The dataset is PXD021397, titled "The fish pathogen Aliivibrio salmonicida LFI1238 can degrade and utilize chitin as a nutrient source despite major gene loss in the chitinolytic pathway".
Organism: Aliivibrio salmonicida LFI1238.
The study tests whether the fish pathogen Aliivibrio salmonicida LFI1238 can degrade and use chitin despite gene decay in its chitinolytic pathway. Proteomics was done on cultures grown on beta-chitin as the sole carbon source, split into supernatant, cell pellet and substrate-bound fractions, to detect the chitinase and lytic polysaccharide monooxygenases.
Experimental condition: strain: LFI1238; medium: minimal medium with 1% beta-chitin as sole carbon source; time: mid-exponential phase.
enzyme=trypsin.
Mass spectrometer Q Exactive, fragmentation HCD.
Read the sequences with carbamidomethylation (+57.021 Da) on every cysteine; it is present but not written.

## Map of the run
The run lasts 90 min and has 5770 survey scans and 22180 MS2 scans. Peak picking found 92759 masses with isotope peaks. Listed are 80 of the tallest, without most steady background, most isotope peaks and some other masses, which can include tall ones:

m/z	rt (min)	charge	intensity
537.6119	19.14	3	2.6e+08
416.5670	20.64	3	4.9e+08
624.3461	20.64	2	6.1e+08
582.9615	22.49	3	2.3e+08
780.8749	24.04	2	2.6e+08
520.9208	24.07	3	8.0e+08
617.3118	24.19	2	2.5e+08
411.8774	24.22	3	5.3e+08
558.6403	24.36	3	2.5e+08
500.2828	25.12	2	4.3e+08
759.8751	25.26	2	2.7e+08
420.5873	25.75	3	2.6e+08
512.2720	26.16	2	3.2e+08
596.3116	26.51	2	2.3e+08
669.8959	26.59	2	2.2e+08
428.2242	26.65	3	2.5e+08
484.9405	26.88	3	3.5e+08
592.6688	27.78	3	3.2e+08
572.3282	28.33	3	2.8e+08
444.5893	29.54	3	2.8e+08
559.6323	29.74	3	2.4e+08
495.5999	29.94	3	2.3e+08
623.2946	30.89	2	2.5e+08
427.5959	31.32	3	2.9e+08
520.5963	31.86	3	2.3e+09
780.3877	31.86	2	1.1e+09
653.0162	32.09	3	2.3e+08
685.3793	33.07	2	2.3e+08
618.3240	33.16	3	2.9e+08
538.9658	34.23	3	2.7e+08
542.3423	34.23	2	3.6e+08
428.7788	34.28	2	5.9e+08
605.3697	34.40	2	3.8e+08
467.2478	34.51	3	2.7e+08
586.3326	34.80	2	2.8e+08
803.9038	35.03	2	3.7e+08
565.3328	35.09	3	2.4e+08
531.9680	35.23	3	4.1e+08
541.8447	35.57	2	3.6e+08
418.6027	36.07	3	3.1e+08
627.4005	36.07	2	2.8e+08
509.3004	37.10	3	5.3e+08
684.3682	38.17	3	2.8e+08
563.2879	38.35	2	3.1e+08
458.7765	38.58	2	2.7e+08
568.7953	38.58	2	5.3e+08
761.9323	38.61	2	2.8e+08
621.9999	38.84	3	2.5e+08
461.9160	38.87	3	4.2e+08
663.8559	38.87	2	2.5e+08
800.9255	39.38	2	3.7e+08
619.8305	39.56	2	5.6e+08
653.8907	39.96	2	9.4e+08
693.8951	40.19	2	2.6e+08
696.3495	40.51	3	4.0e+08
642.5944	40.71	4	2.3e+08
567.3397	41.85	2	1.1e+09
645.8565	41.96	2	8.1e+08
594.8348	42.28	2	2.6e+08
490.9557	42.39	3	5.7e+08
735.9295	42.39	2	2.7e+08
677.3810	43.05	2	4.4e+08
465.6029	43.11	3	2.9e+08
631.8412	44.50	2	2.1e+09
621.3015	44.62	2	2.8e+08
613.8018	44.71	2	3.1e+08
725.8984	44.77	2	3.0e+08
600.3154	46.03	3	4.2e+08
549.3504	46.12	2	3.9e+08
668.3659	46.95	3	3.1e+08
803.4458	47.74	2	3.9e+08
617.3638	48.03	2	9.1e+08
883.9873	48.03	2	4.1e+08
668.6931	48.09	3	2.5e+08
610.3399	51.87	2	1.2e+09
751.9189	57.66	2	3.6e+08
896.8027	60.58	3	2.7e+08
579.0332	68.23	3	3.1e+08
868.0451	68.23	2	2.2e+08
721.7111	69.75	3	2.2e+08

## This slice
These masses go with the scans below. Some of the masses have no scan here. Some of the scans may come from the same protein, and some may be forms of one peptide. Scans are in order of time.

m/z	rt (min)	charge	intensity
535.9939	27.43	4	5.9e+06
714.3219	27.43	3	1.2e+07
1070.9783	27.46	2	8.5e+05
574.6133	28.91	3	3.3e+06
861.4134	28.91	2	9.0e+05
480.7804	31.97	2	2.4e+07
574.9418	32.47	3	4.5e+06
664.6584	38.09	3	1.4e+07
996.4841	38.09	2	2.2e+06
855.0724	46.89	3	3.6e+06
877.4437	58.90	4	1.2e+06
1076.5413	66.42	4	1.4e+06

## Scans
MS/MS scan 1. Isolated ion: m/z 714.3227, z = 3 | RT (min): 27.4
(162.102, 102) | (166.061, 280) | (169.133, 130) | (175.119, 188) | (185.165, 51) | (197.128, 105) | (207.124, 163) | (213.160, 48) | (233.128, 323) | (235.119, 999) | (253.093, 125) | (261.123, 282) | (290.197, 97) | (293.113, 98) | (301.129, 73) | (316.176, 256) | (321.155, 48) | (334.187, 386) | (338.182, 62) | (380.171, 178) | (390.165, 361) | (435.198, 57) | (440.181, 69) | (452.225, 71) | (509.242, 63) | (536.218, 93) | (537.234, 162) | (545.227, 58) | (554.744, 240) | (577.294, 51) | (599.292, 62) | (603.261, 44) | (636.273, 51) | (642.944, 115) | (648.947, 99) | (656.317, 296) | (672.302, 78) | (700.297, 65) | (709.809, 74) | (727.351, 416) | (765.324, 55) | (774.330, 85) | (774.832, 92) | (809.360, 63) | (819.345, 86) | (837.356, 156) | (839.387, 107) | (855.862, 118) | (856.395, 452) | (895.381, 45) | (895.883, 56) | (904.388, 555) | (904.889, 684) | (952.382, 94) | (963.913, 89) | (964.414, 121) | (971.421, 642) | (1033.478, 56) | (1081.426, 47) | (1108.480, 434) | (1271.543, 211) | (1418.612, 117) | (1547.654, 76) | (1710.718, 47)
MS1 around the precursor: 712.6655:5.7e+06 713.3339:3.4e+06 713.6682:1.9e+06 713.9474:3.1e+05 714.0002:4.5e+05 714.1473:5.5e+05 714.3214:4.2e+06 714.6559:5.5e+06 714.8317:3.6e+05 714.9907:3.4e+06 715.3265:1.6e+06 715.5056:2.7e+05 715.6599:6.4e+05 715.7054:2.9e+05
Fragment assignments:
y1	175.119
y2	338.182
y3	452.225
y4	599.292
y5	656.317
y6	727.351
y7	856.395
y8	971.421
y9	1108.480
y9^2	554.744
y10	1271.543
y10^2	636.273
y11	1418.612
y11^2	709.809
y12	1547.654
y12^2	774.330
y13	1710.718
y13^2	855.862
y14^2	904.388
y14^3	603.261
y15^3	648.947
b2	197.128
b3	334.187
b8	1033.478
y2-17	321.155
y3-17	435.198
y12-18^2	765.324
y14-18^2	895.381
y14-17^2	895.883
y15-18^2	963.913
b3-18	316.176
a2	169.133
internal-PH-28	207.124
internal-PY-28	233.128
internal-PH	235.119
internal-HD	253.093
internal-PY	261.123
internal-YE	293.113
internal-YH	301.129
internal-PYE	390.165
internal-YEF	440.181
internal-PYEF	537.234
internal-PYEFY	700.297
internal-PYEFYH	837.356
y12^2+i	774.832
y14^2+i	904.889
y15-18^2+i	964.414
Proposed peptide: VPHPYEFYHDEAGFNYR (prob. 0.99)
Source protein: DegT/DnrJ/EryC1/StrS aminotransferase (VSAL_I0171, B6EPC8)

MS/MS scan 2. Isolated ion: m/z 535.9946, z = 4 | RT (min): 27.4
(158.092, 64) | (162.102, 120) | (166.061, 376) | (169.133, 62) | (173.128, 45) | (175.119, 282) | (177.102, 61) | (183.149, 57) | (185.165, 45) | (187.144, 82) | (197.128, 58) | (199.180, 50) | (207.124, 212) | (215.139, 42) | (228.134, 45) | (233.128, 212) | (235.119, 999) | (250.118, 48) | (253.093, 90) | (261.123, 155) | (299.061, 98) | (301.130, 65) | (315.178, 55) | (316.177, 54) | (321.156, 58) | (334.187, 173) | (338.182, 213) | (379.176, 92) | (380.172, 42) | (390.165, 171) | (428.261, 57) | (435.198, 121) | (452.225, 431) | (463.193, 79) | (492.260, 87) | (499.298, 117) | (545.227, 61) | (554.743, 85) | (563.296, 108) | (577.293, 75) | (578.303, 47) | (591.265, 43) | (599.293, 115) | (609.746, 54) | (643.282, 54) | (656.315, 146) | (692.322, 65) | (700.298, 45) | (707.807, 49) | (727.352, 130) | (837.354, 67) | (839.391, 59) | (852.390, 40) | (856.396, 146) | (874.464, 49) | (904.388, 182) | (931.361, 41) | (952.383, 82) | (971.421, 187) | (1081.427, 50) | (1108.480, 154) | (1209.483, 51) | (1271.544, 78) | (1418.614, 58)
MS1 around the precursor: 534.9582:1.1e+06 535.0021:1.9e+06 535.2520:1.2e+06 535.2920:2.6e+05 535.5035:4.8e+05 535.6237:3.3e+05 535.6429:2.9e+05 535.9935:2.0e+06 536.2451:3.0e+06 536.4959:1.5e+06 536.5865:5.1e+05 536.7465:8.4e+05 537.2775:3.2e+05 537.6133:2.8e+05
The same neutral mass as scan 1, in a different charge state and at about the same time. The peaks in common include scan 1's y6, y7, y8, y9, y9^2, y10, y11 and y14^2.
Fragment assignments:
y1	175.119
y2	338.182
y3	452.225
y4	599.293
y5	656.315
y6	727.352
y7	856.396
y8	971.421
y9	1108.480
y9^2	554.743
y10	1271.544
y11	1418.614
y14^2	904.388
b2	197.128
b3	334.187
b10^2	643.282
b11^2	707.807
y1-17	158.092
y2-17	321.156
y3-17	435.198
b3-18	316.177
a2	169.133
internal-PH-28	207.124
internal-PY-28	233.128
internal-PH	235.119
internal-HD	253.093
internal-PY	261.123
internal-YH	301.130
internal-PYE	390.165
internal-PYEFY	700.298
internal-PYEFYH	837.354
Proposed peptide: VPHPYEFYHDEAGFNYR (prob. 0.99)
Source protein: DegT/DnrJ/EryC1/StrS aminotransferase (VSAL_I0171, B6EPC8)
Probably mixed in: ASDVDAENELALGM(+15.99)R, charge 3, m/z 536.25; its peaks: y3 379.176, y4 492.260, y5 563.296, b9 931.361

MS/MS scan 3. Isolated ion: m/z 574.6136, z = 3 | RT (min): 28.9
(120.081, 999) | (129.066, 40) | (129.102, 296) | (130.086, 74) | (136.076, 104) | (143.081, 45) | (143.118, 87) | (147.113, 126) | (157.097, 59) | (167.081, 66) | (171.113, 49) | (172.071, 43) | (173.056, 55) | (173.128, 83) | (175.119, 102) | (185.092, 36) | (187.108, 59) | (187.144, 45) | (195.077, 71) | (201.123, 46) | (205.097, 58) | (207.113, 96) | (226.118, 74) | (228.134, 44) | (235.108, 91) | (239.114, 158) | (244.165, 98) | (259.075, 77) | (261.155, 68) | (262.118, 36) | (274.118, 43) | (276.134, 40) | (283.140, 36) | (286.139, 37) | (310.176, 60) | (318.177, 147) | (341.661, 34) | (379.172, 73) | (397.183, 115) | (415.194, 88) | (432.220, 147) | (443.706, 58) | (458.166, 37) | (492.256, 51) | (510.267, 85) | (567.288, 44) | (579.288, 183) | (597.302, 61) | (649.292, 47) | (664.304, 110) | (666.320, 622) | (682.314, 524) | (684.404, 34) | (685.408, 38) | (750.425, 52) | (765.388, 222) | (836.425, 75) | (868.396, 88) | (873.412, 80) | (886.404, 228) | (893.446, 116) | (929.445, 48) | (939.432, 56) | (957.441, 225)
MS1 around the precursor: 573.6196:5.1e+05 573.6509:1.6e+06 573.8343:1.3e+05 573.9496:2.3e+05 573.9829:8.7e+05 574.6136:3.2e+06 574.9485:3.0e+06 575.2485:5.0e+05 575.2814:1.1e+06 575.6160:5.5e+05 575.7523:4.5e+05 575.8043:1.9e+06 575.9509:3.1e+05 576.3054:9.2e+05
Fragment assignments:
y1	147.113
y2	261.155
y3	318.177
y4	432.220
y5	579.288
y6	666.320
y7	765.388
y8	836.425
y9	893.446
b2	239.114
b4	397.183
b5	510.267
b6	567.288
b7	682.314
b7^2	341.661
b8^2	415.194
b9	886.404
b9^2	443.706
b10	957.441
y1-18	129.102
y1-17	130.086
y6-17	649.292
b4-18	379.172
b5-18	492.256
b7-18	664.304
b9-18	868.396
b10-18	939.432
a10	929.445
internal-GA	129.066
internal-LG-28	143.118
internal-LG	171.113
internal-NG	172.071
internal-GD	173.056
internal-VS	187.108
internal-FG	205.097
internal-SF-28	207.113
internal-GAV	228.134
internal-SF	235.108
internal-FN	262.118
internal-FGA	276.134
internal-LGD	286.139
F immonium	120.081
Proposed peptide: HTGTLGDFGAVSFNGNK (prob. 0.99)
Source protein: DegT/DnrJ/EryC1/StrS aminotransferase (VSAL_I0171, B6EPC8)

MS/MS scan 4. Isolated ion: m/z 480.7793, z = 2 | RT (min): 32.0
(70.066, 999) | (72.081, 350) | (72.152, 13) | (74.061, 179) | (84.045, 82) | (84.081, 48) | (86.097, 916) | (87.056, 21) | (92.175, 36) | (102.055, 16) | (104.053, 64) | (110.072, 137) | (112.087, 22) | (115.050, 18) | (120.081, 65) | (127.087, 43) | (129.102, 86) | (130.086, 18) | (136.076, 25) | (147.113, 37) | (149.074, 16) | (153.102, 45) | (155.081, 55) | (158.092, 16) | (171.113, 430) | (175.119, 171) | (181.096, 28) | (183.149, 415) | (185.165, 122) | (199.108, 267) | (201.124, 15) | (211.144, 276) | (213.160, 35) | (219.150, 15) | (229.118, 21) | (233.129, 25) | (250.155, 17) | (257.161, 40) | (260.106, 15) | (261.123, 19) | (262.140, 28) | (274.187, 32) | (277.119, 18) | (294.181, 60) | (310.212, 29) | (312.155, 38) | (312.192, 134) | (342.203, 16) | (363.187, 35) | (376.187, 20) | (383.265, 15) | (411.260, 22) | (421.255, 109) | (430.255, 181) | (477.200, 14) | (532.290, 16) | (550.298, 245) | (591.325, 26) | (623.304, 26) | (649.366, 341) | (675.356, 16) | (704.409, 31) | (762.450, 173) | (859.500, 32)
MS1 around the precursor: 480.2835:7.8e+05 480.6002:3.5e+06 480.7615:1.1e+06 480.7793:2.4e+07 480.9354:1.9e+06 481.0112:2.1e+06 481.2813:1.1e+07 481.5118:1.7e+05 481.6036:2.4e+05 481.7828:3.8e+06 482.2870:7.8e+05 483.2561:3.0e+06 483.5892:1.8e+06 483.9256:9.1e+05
Fragment assignments:
y1	175.119
y2	274.187
y3	421.255
y4	550.298
y5	649.366
y6	762.450
y7	859.500
y7^2	430.255
b2	199.108
b3	312.192
b4	411.260
y1-17	158.092
y2-17	257.161
y4-18	532.290
b2-18	181.096
b3-18	294.181
a1	74.061
a2	171.113
a4	383.265
internal-PL-28	183.149
internal-LV-28	185.165
internal-VE-28	201.124
internal-PL	211.144
internal-LV	213.160
internal-VE	229.118
internal-EF	277.119
internal-PLV	310.212
internal-LVE	342.203
internal-VEF	376.187
P immonium	70.066
V immonium	72.081
E-18 immonium	84.045
L/I immonium	86.097
E immonium	102.055
R-17 immonium	112.087
F immonium	120.081
Proposed peptide: TPLVEFVR (prob. 0.99)
Source protein: DegT/DnrJ/EryC1/StrS aminotransferase (VSAL_I0171, B6EPC8)

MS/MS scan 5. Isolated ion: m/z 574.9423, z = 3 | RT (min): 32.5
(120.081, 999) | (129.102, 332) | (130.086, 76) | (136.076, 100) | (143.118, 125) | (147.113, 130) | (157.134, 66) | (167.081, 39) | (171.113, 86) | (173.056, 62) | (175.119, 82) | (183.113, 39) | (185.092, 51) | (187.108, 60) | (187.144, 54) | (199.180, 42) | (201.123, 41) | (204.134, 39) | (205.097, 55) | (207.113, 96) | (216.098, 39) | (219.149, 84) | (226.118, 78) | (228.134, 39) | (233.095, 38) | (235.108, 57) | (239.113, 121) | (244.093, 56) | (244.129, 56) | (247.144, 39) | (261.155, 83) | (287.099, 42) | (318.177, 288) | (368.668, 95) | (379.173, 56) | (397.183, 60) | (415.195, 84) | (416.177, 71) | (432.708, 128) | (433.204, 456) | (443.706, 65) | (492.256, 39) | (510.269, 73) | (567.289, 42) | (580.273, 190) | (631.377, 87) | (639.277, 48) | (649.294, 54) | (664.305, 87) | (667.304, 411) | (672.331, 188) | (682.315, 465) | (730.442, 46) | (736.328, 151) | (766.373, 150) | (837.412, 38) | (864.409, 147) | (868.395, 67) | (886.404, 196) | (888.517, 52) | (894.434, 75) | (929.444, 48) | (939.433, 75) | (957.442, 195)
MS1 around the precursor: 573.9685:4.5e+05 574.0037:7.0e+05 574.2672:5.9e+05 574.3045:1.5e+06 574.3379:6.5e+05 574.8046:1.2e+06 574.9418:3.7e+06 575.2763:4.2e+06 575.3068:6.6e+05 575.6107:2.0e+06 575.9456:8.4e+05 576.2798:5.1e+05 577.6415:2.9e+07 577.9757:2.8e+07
Compared with scan 3, the neutral mass is about 0.99 Da heavier. Recurring here: that scan's b7, b8^2, b9, b9^2, b10, y1, y2 and y3. Shifted by that mass: scan 3's y4 to 433.204, y5 to 580.273, y6 to 667.304, y7 to 766.373, y8 to 837.412.
Fragment assignments:
y1	147.113
y2	261.155
y3	318.177
y4	433.204
y5	580.273
y6	667.304
y7	766.373
y8	837.412
y9	894.434
b2	239.113
b4	397.183
b5	510.269
b6	567.289
b7	682.315
b8^2	415.195
b9	886.404
b9^2	443.706
b10	957.442
y1-18	129.102
y1-17	130.086
y2-17	244.129
y4-17	416.177
y6-18	649.294
b4-18	379.173
b5-18	492.256
b7-18	664.305
b9-18	868.395
b10-18	939.433
a10	929.444
internal-LG-28	143.118
internal-LG	171.113
internal-GD	173.056
internal-VS	187.108
internal-FG	205.097
internal-SF-28	207.113
internal-GAV	228.134
internal-SF	235.108
internal-N(+0.98)GN	287.099
F immonium	120.081
Proposed peptide: HTGTLGDFGAVSFN(+0.98)GNK (prob. 0.99)
Source protein: DegT/DnrJ/EryC1/StrS aminotransferase (VSAL_I0171, B6EPC8)

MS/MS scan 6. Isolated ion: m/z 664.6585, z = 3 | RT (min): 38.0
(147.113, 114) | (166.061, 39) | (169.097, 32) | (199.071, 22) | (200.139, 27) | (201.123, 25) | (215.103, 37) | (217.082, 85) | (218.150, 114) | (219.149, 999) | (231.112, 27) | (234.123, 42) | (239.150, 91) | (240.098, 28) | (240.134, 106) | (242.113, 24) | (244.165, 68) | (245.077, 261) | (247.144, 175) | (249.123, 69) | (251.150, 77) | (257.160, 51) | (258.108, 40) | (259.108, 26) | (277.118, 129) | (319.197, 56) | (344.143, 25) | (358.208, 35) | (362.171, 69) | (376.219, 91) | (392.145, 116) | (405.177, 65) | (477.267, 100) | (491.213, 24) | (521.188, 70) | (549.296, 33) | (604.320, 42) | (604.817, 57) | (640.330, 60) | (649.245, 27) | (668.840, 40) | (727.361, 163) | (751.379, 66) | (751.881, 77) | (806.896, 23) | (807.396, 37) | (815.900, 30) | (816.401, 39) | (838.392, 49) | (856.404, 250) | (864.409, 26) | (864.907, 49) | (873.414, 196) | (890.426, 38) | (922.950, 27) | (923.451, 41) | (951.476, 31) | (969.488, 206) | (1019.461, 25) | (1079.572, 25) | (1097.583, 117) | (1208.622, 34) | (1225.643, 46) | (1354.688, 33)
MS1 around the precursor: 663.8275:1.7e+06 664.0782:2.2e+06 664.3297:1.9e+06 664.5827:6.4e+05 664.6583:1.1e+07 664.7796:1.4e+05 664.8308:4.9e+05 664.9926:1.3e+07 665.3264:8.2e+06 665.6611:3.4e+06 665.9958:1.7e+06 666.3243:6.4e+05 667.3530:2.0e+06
Fragment assignments:
y1	147.113
y2	218.150
y3	319.197
y4	376.219
y5	477.267
y6	640.330
y7	727.361
y8	856.404
y9	969.488
y10	1097.583
y10^2	549.296
y11	1225.643
y12	1354.688
y13^2	751.379
y14^2	815.900
y15^2	873.414
y16^2	922.950
b2	247.144
b3	362.171
b4	491.213
y2-18	200.139
y2-17	201.123
y4-18	358.208
y8-18	838.392
y9-18	951.476
y10-18	1079.572
y11-17	1208.622
y11-18^2	604.320
y11-17^2	604.817
y12-18^2	668.840
y14-18^2	806.896
y15-18^2	864.409
y15-17^2	864.907
a2	219.149
internal-ES-18	199.071
internal-VD	215.103
internal-ES	217.082
internal-EQ-18	240.098
internal-DE	245.077
internal-EF-28	249.123
internal-QK	257.160
internal-EQ	258.108
internal-EF-18	259.108
internal-EF	277.118
internal-VDE	344.143
internal-DEF	392.145
internal-FEQ	405.177
internal-DEFE	521.188
y13^2+i	751.881
y14-18^2+i	807.396
y14^2+i	816.401
y16^2+i	923.451
Proposed peptide: FVDEFEQKIESYTGTAK (prob. 0.99)
Source protein: DegT/DnrJ/EryC1/StrS aminotransferase (VSAL_I0171, B6EPC8)

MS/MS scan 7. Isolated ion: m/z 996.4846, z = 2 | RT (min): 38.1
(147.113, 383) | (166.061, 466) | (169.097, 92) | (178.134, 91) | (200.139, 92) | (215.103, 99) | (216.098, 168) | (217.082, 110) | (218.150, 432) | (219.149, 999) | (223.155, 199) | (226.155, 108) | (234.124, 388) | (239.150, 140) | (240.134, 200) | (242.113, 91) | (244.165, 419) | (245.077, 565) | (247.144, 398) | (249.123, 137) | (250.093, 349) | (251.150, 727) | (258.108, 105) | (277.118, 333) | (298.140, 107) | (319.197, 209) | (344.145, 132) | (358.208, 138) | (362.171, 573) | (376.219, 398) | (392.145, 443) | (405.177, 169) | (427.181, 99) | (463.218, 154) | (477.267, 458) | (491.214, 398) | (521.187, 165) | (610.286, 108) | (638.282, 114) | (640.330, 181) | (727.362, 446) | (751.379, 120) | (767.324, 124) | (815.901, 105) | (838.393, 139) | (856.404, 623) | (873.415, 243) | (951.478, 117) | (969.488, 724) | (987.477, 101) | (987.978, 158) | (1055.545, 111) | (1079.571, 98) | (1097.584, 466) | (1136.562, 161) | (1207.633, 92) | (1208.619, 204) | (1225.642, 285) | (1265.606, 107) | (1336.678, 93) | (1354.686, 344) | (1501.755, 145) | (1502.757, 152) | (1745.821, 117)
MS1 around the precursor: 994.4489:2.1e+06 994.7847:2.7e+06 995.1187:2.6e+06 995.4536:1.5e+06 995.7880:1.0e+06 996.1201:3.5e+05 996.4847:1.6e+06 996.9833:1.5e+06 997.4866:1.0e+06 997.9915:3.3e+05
Same neutral mass as scan 6, in a different charge state and at about the same time. The peaks in common include that scan's y8, y9, y10, y11, y12, y13^2, y14^2 and y15^2.
Fragment assignments:
y1	147.113
y2	218.150
y3	319.197
y4	376.219
y5	477.267
y6	640.330
y7	727.362
y8	856.404
y9	969.488
y10	1097.584
y11	1225.642
y12	1354.686
y13	1501.755
y13^2	751.379
y14^2	815.901
y15	1745.821
y15^2	873.415
b2	247.144
b3	362.171
b4	491.214
b5	638.282
b6	767.324
b9	1136.562
b10	1265.606
y2-18	200.139
y4-18	358.208
y8-18	838.393
y9-18	951.478
y10-18	1079.571
y11-18	1207.633
y11-17	1208.619
y12-18	1336.678
a2	219.149
a4	463.218
a5	610.286
prec-18^2	987.477
prec-17^2	987.978
internal-VD	215.103
internal-ES	217.082
internal-DE	245.077
internal-EF-28	249.123
internal-EQ	258.108
internal-EF	277.118
internal-VDE	344.145
internal-DEF	392.145
internal-FEQ	405.177
internal-DEFE	521.187
y13+i	1502.757
Proposed peptide: FVDEFEQKIESYTGTAK (prob. 0.99)
Source protein: DegT/DnrJ/EryC1/StrS aminotransferase (VSAL_I0171, B6EPC8)

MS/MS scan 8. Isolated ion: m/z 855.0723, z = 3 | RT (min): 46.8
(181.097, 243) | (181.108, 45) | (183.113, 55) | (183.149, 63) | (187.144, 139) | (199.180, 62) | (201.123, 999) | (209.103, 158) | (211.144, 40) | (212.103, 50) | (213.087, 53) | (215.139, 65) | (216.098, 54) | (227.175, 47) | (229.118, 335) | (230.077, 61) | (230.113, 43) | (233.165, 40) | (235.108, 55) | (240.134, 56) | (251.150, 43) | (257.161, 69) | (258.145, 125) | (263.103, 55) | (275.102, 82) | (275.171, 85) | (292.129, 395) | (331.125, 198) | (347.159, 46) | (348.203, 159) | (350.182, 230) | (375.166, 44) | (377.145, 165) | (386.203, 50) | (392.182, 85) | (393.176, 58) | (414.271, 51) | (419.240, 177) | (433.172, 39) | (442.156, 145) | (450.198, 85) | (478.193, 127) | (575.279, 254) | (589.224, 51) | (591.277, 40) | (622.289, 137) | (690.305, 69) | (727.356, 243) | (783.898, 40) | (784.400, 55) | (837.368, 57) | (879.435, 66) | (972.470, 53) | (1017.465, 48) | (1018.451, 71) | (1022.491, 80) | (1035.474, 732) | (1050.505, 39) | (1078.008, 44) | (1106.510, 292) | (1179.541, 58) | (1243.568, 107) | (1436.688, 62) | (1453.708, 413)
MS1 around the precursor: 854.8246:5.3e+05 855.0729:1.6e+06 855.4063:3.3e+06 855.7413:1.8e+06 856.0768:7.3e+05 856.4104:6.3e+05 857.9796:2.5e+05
Fragment assignments:
y2	275.171
y5	575.279
y6	690.305
y7	837.368
y9	1035.474
y10	1106.510
y11	1243.568
y11^2	622.289
y13	1453.708
y13^2	727.356
y14^2	783.898
y18^2	1022.491
b2	229.118
b3	392.182
y2-18	257.161
y2-17	258.145
y3-18	386.203
y9-18	1017.465
y9-17	1018.451
y13-17	1436.688
y19-17^2	1078.008
a2	201.123
internal-HA-28	181.108
internal-IP-28	183.149
internal-HA	209.103
internal-IP	211.144
internal-QT-18	212.103
internal-TN	216.098
internal-ND	230.077
internal-QT	230.113
internal-DF-28	235.108
internal-LH	251.150
internal-DF	263.103
internal-YQ	292.129
internal-TND	331.125
internal-PLH	348.203
internal-YQT-18	375.166
internal-NDF	377.145
internal-YQT	393.176
internal-PLHA	419.240
internal-TNDF	478.193
y14^2+i	784.400
Proposed peptide: DIYQTNDFIPLHAPTFDGNEQK (prob. 0.99)
Source protein: DegT/DnrJ/EryC1/StrS aminotransferase (VSAL_I0171, B6EPC8)

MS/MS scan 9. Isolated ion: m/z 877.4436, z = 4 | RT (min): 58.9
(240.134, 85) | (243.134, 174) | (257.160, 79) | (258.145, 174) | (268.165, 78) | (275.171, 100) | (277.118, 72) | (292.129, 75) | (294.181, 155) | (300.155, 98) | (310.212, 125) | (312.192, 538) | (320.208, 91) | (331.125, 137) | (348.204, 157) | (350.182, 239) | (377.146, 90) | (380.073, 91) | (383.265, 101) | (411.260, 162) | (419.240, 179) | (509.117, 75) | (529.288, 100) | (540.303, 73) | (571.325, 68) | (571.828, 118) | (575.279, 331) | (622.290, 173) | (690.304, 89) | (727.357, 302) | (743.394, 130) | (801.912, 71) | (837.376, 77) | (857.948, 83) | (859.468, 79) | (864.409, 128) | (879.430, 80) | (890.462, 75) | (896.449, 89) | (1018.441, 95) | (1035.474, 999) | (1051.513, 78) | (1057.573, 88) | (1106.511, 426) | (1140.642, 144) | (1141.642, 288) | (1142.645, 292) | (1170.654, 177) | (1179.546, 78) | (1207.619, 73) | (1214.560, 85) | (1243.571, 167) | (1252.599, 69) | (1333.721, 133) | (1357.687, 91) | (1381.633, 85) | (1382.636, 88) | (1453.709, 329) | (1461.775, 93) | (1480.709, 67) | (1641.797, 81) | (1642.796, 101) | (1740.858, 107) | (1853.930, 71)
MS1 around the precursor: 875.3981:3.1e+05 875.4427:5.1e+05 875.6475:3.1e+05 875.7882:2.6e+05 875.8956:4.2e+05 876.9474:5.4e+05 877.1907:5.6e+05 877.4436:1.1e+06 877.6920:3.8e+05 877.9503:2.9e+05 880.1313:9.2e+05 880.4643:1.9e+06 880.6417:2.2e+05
Fragment assignments:
y2	275.171
y5	575.279
y6	690.304
y7	837.376
y9	1035.474
y10	1106.511
y11	1243.571
y11^2	622.290
y13	1453.709
y13^2	727.357
b3	312.192
b4	411.260
b5	540.303
b9	1057.573
b9^2	529.288
b10	1170.654
b11	1333.721
b12	1461.775
b15^2	896.449
y2-18	257.160
y2-17	258.145
y9-17	1018.441
b3-18	294.181
a4	383.265
internal-EF	277.118
internal-YQ	292.129
internal-PLV	310.212
internal-TND	331.125
internal-PLH	348.204
internal-NDF	377.146
internal-PLHA	419.240
Proposed peptide: TPLVEFVRDIYQTNDFIPLHAPTFDGNEQK picked at isotope +2 (prob. 0.99)
Source protein: DegT/DnrJ/EryC1/StrS aminotransferase (VSAL_I0171, B6EPC8)

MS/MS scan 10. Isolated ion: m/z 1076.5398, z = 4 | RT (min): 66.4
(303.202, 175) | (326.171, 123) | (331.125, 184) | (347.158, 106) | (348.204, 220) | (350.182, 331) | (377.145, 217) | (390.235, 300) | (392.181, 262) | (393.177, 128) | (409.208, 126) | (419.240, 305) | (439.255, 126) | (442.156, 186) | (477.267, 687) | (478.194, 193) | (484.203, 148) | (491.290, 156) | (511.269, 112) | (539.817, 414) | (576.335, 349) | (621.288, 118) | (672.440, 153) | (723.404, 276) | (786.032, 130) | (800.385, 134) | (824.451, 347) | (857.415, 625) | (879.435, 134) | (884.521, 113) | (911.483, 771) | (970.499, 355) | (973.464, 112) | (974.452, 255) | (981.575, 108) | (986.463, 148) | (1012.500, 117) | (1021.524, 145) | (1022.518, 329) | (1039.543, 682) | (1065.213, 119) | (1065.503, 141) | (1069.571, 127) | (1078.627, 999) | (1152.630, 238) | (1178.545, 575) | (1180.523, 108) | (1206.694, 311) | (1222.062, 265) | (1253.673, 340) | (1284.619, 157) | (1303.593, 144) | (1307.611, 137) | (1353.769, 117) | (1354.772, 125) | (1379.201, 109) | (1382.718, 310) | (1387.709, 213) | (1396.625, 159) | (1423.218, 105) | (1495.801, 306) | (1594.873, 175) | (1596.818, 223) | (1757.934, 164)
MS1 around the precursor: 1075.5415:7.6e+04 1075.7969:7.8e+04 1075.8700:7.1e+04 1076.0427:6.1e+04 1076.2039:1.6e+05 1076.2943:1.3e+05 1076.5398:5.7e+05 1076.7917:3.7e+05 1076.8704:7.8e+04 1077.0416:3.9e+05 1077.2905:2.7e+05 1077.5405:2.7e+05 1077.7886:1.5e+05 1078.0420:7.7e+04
Fragment assignments:
y3	303.202
y4	390.235
y5	477.267
y6	576.335
y7	723.404
y8	824.451
y9	911.483
y10	1039.543
y11	1152.630
y12	1253.673
y13	1382.718
y14	1495.801
y15	1594.873
y16	1757.934
y25^2	1387.709
y26^2	1423.218
y29^2	1596.818
b3	392.181
b5	621.288
y10-18	1021.524
y10-17	1022.518
y10-18^2	511.269
b17-17^2	986.463
internal-TND	331.125
internal-PLH	348.204
internal-NDF	377.145
internal-YQT	393.177
internal-PLHA	419.240
internal-TNDF	478.194
Proposed peptide: DIYQTNDFIPLHAPTFDGNEQKYVLETIQSTFVSSVGK picked at isotope +1 (prob. 0.95)
Source protein: DegT/DnrJ/EryC1/StrS aminotransferase (VSAL_I0171, B6EPC8)

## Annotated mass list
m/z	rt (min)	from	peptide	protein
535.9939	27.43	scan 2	VPHPYEFYHDEAGFNYR	DegT/DnrJ/EryC1/StrS aminotransferase (B6EPC8)
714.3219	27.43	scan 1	VPHPYEFYHDEAGFNYR	DegT/DnrJ/EryC1/StrS aminotransferase (B6EPC8)
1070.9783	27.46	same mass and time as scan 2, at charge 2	VPHPYEFYHDEAGFNYR	DegT/DnrJ/EryC1/StrS aminotransferase (B6EPC8)
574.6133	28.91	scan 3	HTGTLGDFGAVSFNGNK	DegT/DnrJ/EryC1/StrS aminotransferase (B6EPC8)
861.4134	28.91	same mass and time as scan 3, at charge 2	HTGTLGDFGAVSFNGNK	DegT/DnrJ/EryC1/StrS aminotransferase (B6EPC8)
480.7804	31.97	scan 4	TPLVEFVR	DegT/DnrJ/EryC1/StrS aminotransferase (B6EPC8)
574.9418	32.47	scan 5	HTGTLGDFGAVSFN(+0.98)GNK	DegT/DnrJ/EryC1/StrS aminotransferase (B6EPC8)
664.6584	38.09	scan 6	FVDEFEQKIESYTGTAK	DegT/DnrJ/EryC1/StrS aminotransferase (B6EPC8)
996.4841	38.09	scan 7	FVDEFEQKIESYTGTAK	DegT/DnrJ/EryC1/StrS aminotransferase (B6EPC8)
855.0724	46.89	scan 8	DIYQTNDFIPLHAPTFDGNEQK	DegT/DnrJ/EryC1/StrS aminotransferase (B6EPC8)
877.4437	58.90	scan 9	TPLVEFVRDIYQTNDFIPLHAPTFDGNEQK picked at isotope +2	DegT/DnrJ/EryC1/StrS aminotransferase (B6EPC8)
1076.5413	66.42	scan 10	DIYQTNDFIPLHAPTFDGNEQKYVLETIQSTFVSSVGK picked at isotope +1	DegT/DnrJ/EryC1/StrS aminotransferase (B6EPC8)

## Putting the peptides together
- Scans 1, 2, 3, 4, 5, 6, 7, 8, 9 and 10: 7 peptides of DegT/DnrJ/EryC1/StrS aminotransferase (VSAL_I0171, B6EPC8). These scans cover residues 4-66, 199-215 and 245-261 of its 381 residues.